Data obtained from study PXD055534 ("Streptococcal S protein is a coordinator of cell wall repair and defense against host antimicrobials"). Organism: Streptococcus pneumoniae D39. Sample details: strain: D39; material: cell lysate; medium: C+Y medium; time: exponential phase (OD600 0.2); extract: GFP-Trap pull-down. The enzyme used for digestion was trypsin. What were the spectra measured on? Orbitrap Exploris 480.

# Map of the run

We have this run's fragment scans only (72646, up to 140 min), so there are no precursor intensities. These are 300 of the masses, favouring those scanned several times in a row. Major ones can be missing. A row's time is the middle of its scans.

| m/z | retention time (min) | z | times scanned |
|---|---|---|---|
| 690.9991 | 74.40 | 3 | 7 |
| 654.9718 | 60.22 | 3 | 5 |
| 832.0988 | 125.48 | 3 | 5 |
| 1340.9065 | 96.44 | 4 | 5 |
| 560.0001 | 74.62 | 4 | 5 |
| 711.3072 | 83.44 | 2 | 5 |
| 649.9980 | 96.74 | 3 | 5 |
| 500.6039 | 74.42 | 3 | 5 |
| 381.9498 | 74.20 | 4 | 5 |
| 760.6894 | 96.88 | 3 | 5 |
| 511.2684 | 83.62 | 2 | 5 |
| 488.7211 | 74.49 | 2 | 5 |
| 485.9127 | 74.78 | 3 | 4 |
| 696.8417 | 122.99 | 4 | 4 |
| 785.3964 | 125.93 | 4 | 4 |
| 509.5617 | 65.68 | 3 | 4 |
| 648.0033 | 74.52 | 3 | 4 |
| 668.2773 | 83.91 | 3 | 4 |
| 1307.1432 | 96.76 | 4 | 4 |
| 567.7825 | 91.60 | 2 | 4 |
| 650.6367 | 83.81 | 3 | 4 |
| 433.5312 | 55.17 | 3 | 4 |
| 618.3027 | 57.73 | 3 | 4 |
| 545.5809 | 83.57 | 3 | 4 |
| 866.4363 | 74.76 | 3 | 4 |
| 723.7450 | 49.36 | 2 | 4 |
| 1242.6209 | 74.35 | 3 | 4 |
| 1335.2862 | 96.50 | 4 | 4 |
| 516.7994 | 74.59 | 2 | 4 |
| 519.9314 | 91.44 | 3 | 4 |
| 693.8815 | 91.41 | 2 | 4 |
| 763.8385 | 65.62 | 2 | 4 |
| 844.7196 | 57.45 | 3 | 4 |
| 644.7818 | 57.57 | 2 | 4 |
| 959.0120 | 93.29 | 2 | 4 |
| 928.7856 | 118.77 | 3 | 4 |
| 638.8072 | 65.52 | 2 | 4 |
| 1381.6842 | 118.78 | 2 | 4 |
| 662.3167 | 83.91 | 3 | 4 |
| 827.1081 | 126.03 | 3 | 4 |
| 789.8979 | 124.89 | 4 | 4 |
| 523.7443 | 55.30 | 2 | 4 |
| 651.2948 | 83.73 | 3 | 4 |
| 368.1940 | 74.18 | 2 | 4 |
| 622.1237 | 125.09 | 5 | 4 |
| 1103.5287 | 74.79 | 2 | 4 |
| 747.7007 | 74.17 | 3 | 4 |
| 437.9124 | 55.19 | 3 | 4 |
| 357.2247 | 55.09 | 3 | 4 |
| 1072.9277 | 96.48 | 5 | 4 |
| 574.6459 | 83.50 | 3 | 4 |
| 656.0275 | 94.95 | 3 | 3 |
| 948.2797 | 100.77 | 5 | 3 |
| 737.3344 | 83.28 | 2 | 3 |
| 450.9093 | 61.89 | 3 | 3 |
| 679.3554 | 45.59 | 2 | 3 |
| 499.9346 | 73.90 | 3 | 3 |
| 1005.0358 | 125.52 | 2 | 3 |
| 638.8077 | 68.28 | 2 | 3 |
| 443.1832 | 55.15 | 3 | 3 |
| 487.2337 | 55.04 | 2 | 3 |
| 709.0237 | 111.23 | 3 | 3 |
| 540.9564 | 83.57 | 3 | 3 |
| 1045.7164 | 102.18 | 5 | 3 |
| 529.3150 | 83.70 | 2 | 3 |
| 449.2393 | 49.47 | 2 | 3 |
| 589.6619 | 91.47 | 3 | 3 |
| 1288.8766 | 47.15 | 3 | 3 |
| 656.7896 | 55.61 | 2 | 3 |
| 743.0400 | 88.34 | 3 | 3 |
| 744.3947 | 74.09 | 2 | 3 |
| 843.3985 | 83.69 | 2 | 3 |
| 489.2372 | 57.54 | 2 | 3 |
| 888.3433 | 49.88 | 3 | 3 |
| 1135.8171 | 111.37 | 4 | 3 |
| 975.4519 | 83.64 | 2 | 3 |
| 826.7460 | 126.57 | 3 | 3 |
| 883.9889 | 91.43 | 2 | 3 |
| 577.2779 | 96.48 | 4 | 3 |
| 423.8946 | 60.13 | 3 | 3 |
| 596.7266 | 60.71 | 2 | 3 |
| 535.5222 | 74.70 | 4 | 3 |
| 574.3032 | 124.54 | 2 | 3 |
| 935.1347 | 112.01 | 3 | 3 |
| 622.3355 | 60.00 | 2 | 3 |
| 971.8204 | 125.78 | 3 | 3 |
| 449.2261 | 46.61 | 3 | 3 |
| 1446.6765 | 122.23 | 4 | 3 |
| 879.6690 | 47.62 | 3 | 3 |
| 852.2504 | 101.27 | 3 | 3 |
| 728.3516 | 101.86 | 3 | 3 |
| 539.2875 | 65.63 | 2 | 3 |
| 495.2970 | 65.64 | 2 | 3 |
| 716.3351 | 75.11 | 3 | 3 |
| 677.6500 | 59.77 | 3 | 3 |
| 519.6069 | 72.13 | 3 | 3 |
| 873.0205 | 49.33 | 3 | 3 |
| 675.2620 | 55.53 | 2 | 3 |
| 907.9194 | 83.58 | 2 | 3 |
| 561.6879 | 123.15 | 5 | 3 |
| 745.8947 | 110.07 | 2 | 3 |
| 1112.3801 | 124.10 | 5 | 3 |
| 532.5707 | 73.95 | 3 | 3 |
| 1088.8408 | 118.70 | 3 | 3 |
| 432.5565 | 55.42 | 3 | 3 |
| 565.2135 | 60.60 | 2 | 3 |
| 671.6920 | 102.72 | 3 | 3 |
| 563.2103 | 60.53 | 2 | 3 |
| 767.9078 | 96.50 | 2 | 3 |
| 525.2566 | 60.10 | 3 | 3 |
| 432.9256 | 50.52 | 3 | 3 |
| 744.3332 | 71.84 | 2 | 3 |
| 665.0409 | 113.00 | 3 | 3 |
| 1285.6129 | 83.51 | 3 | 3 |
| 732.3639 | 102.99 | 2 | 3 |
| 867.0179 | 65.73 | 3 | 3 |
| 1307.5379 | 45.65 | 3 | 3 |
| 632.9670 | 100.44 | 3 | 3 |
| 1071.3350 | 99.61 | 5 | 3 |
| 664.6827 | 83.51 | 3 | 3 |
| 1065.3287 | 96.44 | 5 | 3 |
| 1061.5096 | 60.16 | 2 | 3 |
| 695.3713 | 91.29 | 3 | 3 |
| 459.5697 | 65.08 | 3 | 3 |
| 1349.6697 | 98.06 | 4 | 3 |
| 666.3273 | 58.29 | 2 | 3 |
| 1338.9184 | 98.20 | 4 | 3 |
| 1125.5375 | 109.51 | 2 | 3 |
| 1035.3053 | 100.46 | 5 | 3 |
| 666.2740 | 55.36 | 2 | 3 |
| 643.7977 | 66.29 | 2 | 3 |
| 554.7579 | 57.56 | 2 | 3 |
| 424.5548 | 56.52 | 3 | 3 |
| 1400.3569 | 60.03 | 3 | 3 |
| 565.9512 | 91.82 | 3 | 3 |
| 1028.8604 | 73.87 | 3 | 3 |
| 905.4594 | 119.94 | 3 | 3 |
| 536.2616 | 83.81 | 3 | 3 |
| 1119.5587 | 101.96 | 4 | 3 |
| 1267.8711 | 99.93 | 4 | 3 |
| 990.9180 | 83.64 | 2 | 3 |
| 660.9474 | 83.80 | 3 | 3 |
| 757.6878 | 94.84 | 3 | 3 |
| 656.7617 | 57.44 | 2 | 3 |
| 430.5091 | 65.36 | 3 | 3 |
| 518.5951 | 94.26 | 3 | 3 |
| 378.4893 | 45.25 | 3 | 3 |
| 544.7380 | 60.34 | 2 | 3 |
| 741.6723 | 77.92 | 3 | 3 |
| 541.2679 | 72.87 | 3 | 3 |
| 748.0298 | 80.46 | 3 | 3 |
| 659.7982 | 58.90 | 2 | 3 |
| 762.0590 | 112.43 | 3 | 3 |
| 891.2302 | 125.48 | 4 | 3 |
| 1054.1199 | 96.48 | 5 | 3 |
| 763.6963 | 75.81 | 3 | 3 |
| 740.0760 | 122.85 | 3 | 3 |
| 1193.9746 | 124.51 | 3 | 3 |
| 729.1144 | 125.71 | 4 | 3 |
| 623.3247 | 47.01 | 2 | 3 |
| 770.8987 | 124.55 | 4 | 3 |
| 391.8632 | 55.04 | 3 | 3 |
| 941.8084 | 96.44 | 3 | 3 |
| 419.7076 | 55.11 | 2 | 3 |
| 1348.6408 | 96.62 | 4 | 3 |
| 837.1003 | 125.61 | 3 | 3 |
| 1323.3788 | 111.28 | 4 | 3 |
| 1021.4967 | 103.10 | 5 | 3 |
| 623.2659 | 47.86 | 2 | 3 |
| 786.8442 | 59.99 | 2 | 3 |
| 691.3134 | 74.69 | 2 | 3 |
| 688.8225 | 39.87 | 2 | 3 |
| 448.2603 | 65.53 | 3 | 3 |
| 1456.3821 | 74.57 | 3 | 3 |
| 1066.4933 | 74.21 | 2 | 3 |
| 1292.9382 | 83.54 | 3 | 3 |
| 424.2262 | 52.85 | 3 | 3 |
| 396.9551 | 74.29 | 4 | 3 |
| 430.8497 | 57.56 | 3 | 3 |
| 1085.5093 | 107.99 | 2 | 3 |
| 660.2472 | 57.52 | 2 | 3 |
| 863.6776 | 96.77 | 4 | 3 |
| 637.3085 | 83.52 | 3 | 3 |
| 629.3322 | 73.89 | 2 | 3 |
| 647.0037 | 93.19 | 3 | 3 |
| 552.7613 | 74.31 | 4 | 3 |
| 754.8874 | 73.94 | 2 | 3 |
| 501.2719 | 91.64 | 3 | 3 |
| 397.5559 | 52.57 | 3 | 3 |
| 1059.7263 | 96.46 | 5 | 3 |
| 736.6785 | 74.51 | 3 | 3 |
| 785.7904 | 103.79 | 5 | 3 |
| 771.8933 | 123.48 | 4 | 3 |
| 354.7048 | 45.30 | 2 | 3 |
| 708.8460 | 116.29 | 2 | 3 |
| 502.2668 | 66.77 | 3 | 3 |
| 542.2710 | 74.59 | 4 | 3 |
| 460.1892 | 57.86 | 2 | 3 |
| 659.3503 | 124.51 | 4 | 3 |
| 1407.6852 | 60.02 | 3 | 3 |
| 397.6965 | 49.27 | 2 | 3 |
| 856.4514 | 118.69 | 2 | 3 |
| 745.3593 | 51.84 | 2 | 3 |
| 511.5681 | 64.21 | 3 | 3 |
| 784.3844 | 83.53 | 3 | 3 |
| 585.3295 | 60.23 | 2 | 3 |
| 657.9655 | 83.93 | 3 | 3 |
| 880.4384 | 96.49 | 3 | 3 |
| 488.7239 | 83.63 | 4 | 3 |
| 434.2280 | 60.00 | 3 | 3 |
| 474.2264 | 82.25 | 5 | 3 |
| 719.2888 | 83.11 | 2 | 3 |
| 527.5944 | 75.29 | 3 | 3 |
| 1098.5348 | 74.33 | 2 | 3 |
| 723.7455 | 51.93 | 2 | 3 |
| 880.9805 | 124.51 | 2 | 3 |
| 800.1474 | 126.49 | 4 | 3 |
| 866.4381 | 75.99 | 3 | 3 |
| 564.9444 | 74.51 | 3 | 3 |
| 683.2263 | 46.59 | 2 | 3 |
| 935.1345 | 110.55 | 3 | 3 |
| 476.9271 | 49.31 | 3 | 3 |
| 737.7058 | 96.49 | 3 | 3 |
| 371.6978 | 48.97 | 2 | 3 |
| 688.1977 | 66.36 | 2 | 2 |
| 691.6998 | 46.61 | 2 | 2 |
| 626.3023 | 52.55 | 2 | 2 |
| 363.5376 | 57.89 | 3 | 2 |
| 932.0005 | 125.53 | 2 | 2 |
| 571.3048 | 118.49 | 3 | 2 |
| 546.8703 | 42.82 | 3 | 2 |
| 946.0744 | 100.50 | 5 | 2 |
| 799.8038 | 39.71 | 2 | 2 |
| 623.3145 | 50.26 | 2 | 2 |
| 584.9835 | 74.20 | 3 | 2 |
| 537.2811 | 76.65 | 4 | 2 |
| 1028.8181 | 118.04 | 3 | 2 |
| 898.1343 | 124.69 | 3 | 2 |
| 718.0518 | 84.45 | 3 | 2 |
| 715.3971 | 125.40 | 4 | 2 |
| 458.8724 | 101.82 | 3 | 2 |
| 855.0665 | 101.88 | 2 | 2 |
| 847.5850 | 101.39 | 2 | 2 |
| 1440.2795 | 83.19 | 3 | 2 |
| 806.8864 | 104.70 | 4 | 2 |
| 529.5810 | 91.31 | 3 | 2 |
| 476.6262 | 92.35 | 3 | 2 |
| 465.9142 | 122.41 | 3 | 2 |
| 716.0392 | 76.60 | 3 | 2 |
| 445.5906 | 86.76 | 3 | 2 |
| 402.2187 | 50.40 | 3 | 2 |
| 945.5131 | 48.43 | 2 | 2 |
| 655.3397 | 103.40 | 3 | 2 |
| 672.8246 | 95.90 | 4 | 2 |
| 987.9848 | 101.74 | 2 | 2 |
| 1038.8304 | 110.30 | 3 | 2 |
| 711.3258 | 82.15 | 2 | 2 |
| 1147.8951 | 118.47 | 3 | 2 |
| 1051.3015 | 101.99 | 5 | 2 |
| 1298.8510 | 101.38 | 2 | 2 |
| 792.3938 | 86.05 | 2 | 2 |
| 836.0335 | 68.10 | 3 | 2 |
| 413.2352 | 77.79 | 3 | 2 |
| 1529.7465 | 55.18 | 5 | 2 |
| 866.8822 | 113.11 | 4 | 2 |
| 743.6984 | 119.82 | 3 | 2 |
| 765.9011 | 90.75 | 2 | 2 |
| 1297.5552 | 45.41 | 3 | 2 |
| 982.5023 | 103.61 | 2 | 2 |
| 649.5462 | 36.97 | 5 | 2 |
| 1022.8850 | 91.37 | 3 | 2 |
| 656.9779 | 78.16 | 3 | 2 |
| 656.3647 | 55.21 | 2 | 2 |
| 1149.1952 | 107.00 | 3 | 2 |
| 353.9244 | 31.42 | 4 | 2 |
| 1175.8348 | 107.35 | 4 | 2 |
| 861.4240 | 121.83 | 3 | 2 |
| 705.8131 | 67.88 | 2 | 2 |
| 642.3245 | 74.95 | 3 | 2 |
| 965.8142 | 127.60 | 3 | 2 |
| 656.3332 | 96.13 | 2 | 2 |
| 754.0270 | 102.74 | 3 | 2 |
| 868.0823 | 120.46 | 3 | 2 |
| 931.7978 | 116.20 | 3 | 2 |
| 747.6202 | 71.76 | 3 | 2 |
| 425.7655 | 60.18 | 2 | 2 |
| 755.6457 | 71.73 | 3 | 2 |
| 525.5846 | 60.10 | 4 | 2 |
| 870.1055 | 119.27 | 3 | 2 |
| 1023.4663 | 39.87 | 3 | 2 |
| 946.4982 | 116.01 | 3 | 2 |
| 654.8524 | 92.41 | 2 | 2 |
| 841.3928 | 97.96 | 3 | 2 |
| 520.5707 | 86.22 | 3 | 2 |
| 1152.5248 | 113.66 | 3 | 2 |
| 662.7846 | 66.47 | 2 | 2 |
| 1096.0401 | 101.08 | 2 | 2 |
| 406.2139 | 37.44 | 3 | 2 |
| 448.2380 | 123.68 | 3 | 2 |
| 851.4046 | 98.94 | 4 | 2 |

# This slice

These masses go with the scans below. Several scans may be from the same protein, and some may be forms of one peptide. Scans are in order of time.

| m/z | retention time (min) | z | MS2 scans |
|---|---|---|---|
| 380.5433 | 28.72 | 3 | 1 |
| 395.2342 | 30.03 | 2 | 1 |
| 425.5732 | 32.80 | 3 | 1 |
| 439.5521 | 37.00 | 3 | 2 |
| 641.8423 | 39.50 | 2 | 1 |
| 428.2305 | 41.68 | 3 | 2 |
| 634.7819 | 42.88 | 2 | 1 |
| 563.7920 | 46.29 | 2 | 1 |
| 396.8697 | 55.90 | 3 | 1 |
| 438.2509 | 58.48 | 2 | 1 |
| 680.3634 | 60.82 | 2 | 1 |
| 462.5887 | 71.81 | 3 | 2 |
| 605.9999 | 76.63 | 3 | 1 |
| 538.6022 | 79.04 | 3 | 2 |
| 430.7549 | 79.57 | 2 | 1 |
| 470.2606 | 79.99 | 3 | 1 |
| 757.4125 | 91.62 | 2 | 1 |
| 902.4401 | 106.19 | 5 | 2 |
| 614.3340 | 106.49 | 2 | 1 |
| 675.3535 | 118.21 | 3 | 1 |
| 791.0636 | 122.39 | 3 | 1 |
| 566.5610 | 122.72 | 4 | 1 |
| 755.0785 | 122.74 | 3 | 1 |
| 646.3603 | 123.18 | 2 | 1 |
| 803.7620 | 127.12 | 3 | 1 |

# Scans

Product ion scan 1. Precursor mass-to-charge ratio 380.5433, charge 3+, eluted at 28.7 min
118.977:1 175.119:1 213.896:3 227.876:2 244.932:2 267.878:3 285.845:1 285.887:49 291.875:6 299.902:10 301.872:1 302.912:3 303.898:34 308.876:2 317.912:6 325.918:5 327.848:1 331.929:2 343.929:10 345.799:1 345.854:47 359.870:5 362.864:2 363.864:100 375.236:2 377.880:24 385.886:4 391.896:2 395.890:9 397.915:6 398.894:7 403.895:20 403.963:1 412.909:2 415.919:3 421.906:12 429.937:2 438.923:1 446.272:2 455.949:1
Annotation:
175.119,y1
375.236,y3
446.272,y4
Proposed peptides:
1) HIEKDAALSR - 90%
From: ATP-dependent Clp protease, ATP-binding subunit (SPD_2022, A0A0H2ZP24)

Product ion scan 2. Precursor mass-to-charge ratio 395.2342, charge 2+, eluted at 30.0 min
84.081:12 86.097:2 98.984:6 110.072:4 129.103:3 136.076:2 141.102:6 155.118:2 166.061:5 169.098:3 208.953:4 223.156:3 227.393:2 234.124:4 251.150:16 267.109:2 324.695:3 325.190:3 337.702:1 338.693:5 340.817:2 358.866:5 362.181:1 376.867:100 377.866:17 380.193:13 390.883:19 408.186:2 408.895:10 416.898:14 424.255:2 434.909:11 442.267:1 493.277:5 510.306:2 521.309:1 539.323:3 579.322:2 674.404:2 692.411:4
Annotation: none
Proposed peptides: no reliable match

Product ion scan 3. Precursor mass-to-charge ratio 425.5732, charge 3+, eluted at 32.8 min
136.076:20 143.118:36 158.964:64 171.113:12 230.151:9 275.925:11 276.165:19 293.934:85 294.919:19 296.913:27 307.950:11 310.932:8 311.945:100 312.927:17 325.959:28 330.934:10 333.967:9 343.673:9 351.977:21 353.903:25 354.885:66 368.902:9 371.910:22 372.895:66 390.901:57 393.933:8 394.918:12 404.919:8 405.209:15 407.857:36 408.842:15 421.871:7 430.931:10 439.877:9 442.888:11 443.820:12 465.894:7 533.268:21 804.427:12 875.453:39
Annotation:
276.165,y2
405.209,y3
533.268,y4
804.427,y7
875.453,y8
171.113,b2
143.118,a2
Proposed peptides:
1) AVTKAGTLQETR - 99%
From: Small ribosomal subunit protein bS21 (rpsU, Q04JT6)

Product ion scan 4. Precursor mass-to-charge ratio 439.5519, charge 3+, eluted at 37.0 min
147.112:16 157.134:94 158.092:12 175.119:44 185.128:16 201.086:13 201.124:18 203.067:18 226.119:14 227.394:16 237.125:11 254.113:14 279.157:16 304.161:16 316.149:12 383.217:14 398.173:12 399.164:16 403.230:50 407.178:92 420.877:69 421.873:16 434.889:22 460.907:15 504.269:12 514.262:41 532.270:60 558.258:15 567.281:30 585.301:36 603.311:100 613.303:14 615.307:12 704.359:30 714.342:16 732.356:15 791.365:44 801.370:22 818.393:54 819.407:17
Annotation:
175.119,y1
304.161,y2
403.230,y3
532.270,y4
603.311,y5
732.356,y6
514.262,b5
585.301,b6
714.342,b7
158.092,y1-NH3
567.281,b6-H2O
Proposed peptides:
1) GVKDNAEAEVER - 98%
From: Glucosamine-6-phosphate deaminase (nagB, Q04JT5)

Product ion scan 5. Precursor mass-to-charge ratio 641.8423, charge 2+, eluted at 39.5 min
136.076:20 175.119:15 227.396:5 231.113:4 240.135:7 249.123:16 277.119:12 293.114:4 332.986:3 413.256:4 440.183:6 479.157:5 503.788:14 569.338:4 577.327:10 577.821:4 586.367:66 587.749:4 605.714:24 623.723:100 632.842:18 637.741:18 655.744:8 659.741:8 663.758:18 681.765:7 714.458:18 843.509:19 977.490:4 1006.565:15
Annotation:
175.119,y1
586.367,y5
714.458,y6
843.509,y7
1006.565,y8
503.788,y8++
577.327,y9++
277.119,b2
440.183,b3
569.338,y5-NH3
413.256,y7-H2O++
249.123,a2
632.842,precursor-H2O++
293.114,internal YE
136.076,imm(Y)
Proposed peptides:
1) EFYEKPSVKR - 99%
From: Small ribosomal subunit protein bS21 (rpsU, Q04JT6)

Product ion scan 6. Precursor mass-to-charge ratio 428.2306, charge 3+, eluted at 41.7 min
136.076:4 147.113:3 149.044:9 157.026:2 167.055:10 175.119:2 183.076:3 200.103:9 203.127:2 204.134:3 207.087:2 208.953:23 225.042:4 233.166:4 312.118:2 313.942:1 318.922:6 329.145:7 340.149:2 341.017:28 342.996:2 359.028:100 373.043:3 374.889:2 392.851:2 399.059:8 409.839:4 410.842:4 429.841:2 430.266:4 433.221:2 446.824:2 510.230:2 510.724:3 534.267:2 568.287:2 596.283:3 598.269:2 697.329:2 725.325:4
Annotation:
147.113,y1
430.266,y4
433.221,b3
596.283,b4
725.325,b5
568.287,a4
697.329,a5
136.076,imm(Y)
Proposed peptides:
1) REFYEKPSVK - 90%
From: Small ribosomal subunit protein bS21 (rpsU, Q04JT6)

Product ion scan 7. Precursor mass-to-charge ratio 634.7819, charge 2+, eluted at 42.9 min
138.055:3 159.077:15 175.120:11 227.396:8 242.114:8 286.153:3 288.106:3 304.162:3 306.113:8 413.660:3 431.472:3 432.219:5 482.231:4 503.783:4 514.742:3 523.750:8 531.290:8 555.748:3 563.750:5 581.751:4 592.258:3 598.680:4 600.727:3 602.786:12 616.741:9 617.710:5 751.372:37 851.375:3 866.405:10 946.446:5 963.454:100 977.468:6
Annotation:
175.120,y1
304.162,y2
432.219,y3
531.290,y4
751.372,y6
866.405,y7
963.454,y8
482.231,y8++
555.748,y9++
159.077,b2
306.113,b3
286.153,y2-H2O
523.750,y9-CH4SO++
242.114,b3-CH4SO
602.786,precursor-CH4SO++
Proposed peptides:
1) SAM[Oxidation]PDGYVQER - 75%

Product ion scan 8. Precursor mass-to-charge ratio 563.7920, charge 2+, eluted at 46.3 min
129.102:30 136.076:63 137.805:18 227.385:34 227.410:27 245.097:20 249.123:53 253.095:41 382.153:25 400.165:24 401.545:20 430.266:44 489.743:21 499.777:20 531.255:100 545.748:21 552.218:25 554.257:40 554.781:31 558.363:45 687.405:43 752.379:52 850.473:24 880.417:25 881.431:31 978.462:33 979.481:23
Relative to scan 5, the neutral mass is about 156.10 Da lighter. Shifted by that mass: that scan's y5 to 430.266 (y4 here), y6 to 558.363 (y5 here), y7 to 687.405 (y6 here), y8 to 850.473 (y7 here).
Annotation:
430.266,y4
558.363,y5
687.405,y6
850.473,y7
129.102,y1-H2O
249.123,a2
554.781,precursor-H2O++
136.076,imm(Y)
Proposed peptides:
1) EFYEKPSVK - 99%
From: Small ribosomal subunit protein bS21 (rpsU, Q04JT6)

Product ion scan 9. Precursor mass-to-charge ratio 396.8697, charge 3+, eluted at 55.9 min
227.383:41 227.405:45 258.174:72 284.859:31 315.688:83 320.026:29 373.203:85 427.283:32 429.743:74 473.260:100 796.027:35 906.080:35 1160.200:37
Annotation:
258.174,y4++
315.688,y5++
373.203,y6++
429.743,y7++
473.260,y8++
Proposed peptides:
1) NESLDDALRR - 99%
From: Small ribosomal subunit protein bS21 (rpsU, Q04JT6)

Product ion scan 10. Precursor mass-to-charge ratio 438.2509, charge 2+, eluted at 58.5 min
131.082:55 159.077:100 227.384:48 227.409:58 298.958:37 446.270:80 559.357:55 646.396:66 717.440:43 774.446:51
Annotation:
446.270,y4
559.357,y5
646.396,y6
717.440,y7
774.446,y8
159.077,b2
131.082,a2
Proposed peptides:
1) TGASLSALR - 99%
From: Methyl-accepting chemotaxis family domain protein (SPD_1242, A0A0H2ZLW8)

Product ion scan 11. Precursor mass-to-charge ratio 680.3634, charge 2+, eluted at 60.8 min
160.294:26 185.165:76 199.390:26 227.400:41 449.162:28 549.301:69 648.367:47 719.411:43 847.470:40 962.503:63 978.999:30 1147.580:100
Annotation:
549.301,y5
648.367,y6
719.411,y7
847.470,y8
962.503,y9
1147.580,y11
185.165,a2
Proposed peptides:
1) VIGQDQAVSSISR - 99%
From: ATP-dependent Clp protease, ATP-binding subunit (SPD_2022, A0A0H2ZP24)

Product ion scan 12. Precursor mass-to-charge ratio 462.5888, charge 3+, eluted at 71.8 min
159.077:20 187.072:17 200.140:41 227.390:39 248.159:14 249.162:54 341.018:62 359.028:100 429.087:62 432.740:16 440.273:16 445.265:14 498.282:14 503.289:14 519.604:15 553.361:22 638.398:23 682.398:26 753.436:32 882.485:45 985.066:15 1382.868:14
Annotation:
440.273,y3
553.361,y4
682.398,y5
753.436,y6
882.485,y7
498.282,y8++
432.740,y7-H2O++
249.162,a2
Proposed peptides:
1) YLNLEAELHKR - 99%
From: ATP-dependent Clp protease, ATP-binding subunit (SPD_2022, A0A0H2ZP24)

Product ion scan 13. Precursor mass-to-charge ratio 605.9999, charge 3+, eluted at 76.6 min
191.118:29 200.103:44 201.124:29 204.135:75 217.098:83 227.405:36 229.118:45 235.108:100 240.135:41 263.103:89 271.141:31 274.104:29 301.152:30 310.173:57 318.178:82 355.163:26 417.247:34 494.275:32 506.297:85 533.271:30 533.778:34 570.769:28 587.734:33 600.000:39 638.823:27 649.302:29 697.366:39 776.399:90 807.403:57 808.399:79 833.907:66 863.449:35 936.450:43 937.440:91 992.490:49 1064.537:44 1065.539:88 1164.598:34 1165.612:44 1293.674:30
Annotation:
310.173,y2
506.297,y4
863.449,y7
992.490,y8
200.103,b2
271.141,b3
494.275,b5-H2O
1293.674,b12-NH3
600.000,precursor-H2O+++
Proposed peptides:
1) QAAQLIAKEEEVPVYK - 90%
From: ATP-dependent Clp protease, ATP-binding subunit (SPD_2022, A0A0H2ZP24)

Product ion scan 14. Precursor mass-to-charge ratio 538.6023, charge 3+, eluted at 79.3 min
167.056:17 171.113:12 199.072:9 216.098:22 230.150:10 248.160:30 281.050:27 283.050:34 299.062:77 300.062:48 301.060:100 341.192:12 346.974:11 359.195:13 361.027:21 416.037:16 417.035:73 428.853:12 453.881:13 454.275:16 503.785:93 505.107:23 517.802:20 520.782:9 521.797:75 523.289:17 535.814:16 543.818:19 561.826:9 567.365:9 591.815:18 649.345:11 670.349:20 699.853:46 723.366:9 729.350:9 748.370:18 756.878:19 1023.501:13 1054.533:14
Annotation:
248.160,y2
523.289,y4
670.349,y5
591.815,y9++
699.853,y11++
756.878,y12++
216.098,b2
230.150,y2-H2O
359.195,y3-NH3
748.370,y12-NH3++
199.072,b2-NH3
Proposed peptides:
1) TNTDRVEQFFQTK - 99%
From: Global transcriptional regulator CodY (codY, Q04JG7)

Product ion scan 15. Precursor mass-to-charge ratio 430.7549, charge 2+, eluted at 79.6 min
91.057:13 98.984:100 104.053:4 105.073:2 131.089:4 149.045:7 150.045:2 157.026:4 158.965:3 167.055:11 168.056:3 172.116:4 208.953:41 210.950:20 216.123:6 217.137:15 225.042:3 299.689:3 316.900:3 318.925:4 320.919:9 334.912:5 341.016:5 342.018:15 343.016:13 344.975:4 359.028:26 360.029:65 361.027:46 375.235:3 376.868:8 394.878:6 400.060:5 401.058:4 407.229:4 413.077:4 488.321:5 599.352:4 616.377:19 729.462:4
Annotation:
375.235,y3
488.321,y4
616.377,y5
729.462,y6
599.352,b5
299.689,y5-H2O++
217.137,a2
104.053,imm(M)
Proposed peptides:
1) MIQILSR - 90%
From: ATP-dependent Clp protease, ATP-binding subunit (SPD_2022, A0A0H2ZP24)

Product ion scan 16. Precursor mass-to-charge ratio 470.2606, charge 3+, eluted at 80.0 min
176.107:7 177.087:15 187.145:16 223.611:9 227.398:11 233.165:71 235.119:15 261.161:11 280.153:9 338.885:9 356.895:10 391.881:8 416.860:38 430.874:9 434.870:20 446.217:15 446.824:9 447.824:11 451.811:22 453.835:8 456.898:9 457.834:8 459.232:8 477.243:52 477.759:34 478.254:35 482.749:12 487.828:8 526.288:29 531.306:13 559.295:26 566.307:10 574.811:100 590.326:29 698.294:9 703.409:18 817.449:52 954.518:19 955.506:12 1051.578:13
Annotation:
477.243,y5
590.326,y6
703.409,y7
817.449,y8
954.518,y9
477.759,y9++
1051.578,y10
526.288,y10++
574.811,y11++
261.161,b2
459.232,y5-H2O
566.307,y11-NH3++
233.165,a2
235.119,internal PH
446.217,internal PPHN
Proposed peptides:
1) LFPPHNLIGTSGR - 85%
2) LFPPHNIIGTSGR - 10%
These differ only by I and L, which have the same mass.
From: Isochorismatase family protein (SPD_1411, A0A0H2ZP64)

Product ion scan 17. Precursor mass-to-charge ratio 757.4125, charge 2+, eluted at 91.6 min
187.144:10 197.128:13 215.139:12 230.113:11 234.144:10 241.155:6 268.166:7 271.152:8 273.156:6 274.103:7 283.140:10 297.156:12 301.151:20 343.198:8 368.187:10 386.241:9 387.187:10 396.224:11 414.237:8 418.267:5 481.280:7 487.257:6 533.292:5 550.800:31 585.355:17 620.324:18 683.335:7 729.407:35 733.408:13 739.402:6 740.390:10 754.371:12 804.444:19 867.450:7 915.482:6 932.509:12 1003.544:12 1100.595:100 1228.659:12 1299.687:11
Annotation:
234.144,y2
418.267,y4
533.292,y5
620.324,y6
733.408,y7
804.444,y8
932.509,y9
1003.544,y10
1100.595,y11
550.800,y11++
1228.659,y13
1299.687,y14
215.139,b2
343.198,b4
414.237,b5
915.482,y9-NH3
197.128,b2-H2O
268.166,b3-H2O
396.224,b5-H2O
187.144,a2
386.241,a5
230.113,internal TAG
274.103,internal SDA
297.156,internal PAQ
301.151,internal TAGA
387.187,internal AISD
481.280,internal PAQAI
Proposed peptides:
1) LTAGAPAQAISDAISK - 99%
From: Isochorismatase family protein (SPD_1411, A0A0H2ZP64)

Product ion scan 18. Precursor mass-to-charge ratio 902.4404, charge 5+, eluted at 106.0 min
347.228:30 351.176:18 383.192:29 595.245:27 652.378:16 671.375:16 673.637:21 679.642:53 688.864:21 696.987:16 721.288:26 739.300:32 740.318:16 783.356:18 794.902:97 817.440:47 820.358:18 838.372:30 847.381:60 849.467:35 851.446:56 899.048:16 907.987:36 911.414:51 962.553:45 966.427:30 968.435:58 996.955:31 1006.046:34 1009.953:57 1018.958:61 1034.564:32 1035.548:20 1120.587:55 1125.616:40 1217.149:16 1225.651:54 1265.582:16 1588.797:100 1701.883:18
Annotation: none
Proposed peptides: no peptide assigned

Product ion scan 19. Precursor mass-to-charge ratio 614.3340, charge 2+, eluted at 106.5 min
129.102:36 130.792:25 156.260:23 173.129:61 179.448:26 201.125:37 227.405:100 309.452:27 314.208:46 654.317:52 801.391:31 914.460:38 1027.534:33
Annotation:
654.317,y6
801.391,y7
914.460,y8
1027.534,y9
201.125,b2
314.208,b3
129.102,y1-H2O
173.129,a2
Proposed peptides:
1) SIILFAYGESK - 45%
2) SILLFAYGESK - 45%
These differ only by I and L, which have the same mass.
From: Glucosamine-6-phosphate deaminase (nagB, Q04JT5)

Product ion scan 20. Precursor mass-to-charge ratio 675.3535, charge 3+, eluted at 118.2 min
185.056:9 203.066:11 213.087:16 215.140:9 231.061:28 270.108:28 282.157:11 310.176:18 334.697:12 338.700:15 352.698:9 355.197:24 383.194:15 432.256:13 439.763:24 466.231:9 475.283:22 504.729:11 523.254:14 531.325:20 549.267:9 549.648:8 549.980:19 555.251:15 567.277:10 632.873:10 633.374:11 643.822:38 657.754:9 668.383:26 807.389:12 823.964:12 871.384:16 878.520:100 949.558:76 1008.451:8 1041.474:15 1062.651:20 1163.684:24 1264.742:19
Annotation:
432.256,y4
531.325,y5
668.383,y6
334.697,y6++
878.520,y8
439.763,y8++
949.558,y9
475.283,y9++
1062.651,y10
1163.684,y11
1264.742,y12
632.873,y12++
823.964,y16++
549.648,y16+++
231.061,b2
203.066,a2
213.087,internal PD
215.140,internal LT
270.108,internal PDG
383.194,internal PDGL
633.374,y12++ isotope
Proposed peptides:
1) DDFPDGLTTIAPIHVSGIR - 99%
From: Global transcriptional regulator CodY (codY, Q04JG7)

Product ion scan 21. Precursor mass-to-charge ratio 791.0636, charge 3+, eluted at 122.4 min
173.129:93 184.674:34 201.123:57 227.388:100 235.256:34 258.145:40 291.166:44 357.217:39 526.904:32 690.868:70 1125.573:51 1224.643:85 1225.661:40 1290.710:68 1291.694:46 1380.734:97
Annotation: none
Proposed peptides: not identified

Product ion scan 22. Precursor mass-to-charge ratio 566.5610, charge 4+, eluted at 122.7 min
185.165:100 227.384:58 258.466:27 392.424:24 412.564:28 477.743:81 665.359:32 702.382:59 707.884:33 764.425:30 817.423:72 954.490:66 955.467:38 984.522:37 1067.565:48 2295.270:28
Annotation:
702.382,y7
817.423,y8
954.490,y9
477.743,y9++
1067.565,y10
707.884,y13++
764.425,y14++
665.359,y18+++
185.165,a2
Proposed peptides:
1) VLGTEHVLYAILHDGNALATR - 90%
From: ATP-dependent Clp protease, ATP-binding subunit (SPD_2022, A0A0H2ZP24)

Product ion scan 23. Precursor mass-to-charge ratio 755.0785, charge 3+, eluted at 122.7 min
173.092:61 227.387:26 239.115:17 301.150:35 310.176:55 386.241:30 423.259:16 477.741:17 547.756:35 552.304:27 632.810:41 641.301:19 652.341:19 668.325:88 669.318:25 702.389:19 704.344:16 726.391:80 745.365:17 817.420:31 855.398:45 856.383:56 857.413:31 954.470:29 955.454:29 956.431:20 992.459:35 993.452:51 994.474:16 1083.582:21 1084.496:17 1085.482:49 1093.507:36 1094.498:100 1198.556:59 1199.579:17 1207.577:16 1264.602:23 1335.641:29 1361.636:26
The same neutral mass as scan 22, in a different charge state and at about the same time. The peaks in common include that scan's y7, y8, y9 and y9++.
Annotation:
702.389,y7
817.420,y8
954.470,y9
477.741,y9++
1083.582,b10
Proposed peptides:
1) VLGTEHVLYAILHDGNALATR - 60%
From: ATP-dependent Clp protease, ATP-binding subunit (SPD_2022, A0A0H2ZP24), if the peptide is right

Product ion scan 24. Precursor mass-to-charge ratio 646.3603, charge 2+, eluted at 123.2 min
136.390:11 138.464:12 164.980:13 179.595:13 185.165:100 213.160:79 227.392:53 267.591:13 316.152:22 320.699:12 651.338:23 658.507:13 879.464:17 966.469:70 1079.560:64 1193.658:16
Annotation:
651.338,y5
966.469,y8
1079.560,y9
213.160,b2
185.165,a2
316.152,internal ISD
Proposed peptides:
1) VLISDIFEEVK - 90%
From: Global transcriptional regulator CodY (codY, Q04JG7)

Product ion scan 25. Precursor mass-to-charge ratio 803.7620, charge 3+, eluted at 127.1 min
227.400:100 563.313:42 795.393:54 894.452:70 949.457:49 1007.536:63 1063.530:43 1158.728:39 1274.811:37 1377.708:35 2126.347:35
Annotation:
563.313,y5
949.457,y9
795.393,b7
894.452,b8
1007.536,b9
Proposed peptides:
1) AHPDIFNVLLQVLDDGVLTDSK - 60%
From: ATP-dependent Clp protease, ATP-binding subunit (SPD_2022, A0A0H2ZP24), if the peptide is right

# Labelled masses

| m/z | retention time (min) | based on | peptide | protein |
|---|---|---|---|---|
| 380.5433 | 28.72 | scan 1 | HIEKDAALSR | ATP-dependent Clp protease, ATP-binding subunit (A0A0H2ZP24) |
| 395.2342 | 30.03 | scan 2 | unknown | - |
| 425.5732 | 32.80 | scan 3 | AVTKAGTLQETR | rpsU |
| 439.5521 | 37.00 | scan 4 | GVKDNAEAEVER | nagB |
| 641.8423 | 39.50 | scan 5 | EFYEKPSVKR | rpsU |
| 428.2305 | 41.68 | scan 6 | REFYEKPSVK | rpsU |
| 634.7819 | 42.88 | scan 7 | SAM[Oxidation]PDGYVQER (uncertain) | - |
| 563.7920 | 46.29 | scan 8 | EFYEKPSVK | rpsU |
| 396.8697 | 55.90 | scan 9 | NESLDDALRR | rpsU |
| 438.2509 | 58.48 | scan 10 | TGASLSALR | Methyl-accepting chemotaxis family domain protein (A0A0H2ZLW8) |
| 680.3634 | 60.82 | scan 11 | VIGQDQAVSSISR | ATP-dependent Clp protease, ATP-binding subunit (A0A0H2ZP24) |
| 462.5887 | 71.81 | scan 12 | YLNLEAELHKR | ATP-dependent Clp protease, ATP-binding subunit (A0A0H2ZP24) |
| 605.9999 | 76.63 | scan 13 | QAAQLIAKEEEVPVYK | ATP-dependent Clp protease, ATP-binding subunit (A0A0H2ZP24) |
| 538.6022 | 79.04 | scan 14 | TNTDRVEQFFQTK | codY |
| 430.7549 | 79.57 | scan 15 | MIQILSR | ATP-dependent Clp protease, ATP-binding subunit (A0A0H2ZP24) |
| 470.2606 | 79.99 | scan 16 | LFPPHNLIGTSGR | Isochorismatase family protein (A0A0H2ZP64) |
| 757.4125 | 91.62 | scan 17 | LTAGAPAQAISDAISK | Isochorismatase family protein (A0A0H2ZP64) |
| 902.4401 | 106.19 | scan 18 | unknown | - |
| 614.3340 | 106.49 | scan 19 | SIILFAYGESK (I or L uncertain) | nagB |
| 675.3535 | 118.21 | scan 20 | DDFPDGLTTIAPIHVSGIR | codY |
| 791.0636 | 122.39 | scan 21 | unknown | - |
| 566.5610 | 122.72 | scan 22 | VLGTEHVLYAILHDGNALATR | ATP-dependent Clp protease, ATP-binding subunit (A0A0H2ZP24) |
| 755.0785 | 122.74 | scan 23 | VLGTEHVLYAILHDGNALATR (uncertain) | ATP-dependent Clp protease, ATP-binding subunit (A0A0H2ZP24), if the peptide is right |
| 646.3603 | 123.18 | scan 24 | VLISDIFEEVK | codY |
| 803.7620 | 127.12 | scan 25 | AHPDIFNVLLQVLDDGVLTDSK (uncertain) | ATP-dependent Clp protease, ATP-binding subunit (A0A0H2ZP24), if the peptide is right |

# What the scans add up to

- Scans 1, 11, 12, 13, 15 and 22: 6 peptides of ATP-dependent Clp protease, ATP-binding subunit (SPD_2022, A0A0H2ZP24). These scans cover residues 102-122, 218-224, 350-359, 457-472 and 503-526 of its 810 residues. Scans 23 and 25 may belong here too.
- Scans 3, 5, 6, 8 and 9: 5 peptides of Small ribosomal subunit protein bS21 (rpsU, Q04JT6). These scans cover residues 9-18, 22-33 and 35-45 of its 58 residues.
- Scans 4 and 19: 2 peptides of Glucosamine-6-phosphate deaminase (nagB, Q04JT5). These scans cover residues 97-108 and 184-194 of its 235 residues.
- Scans 14, 20 and 24: 3 peptides of Global transcriptional regulator CodY (codY, Q04JG7). These scans cover residues 61-73, 108-126 and 248-258 of its 262 residues.
- Scans 16 and 17: 2 peptides of Isochorismatase family protein (SPD_1411, A0A0H2ZP64). These scans cover residues 21-36 and 67-79 of its 191 residues.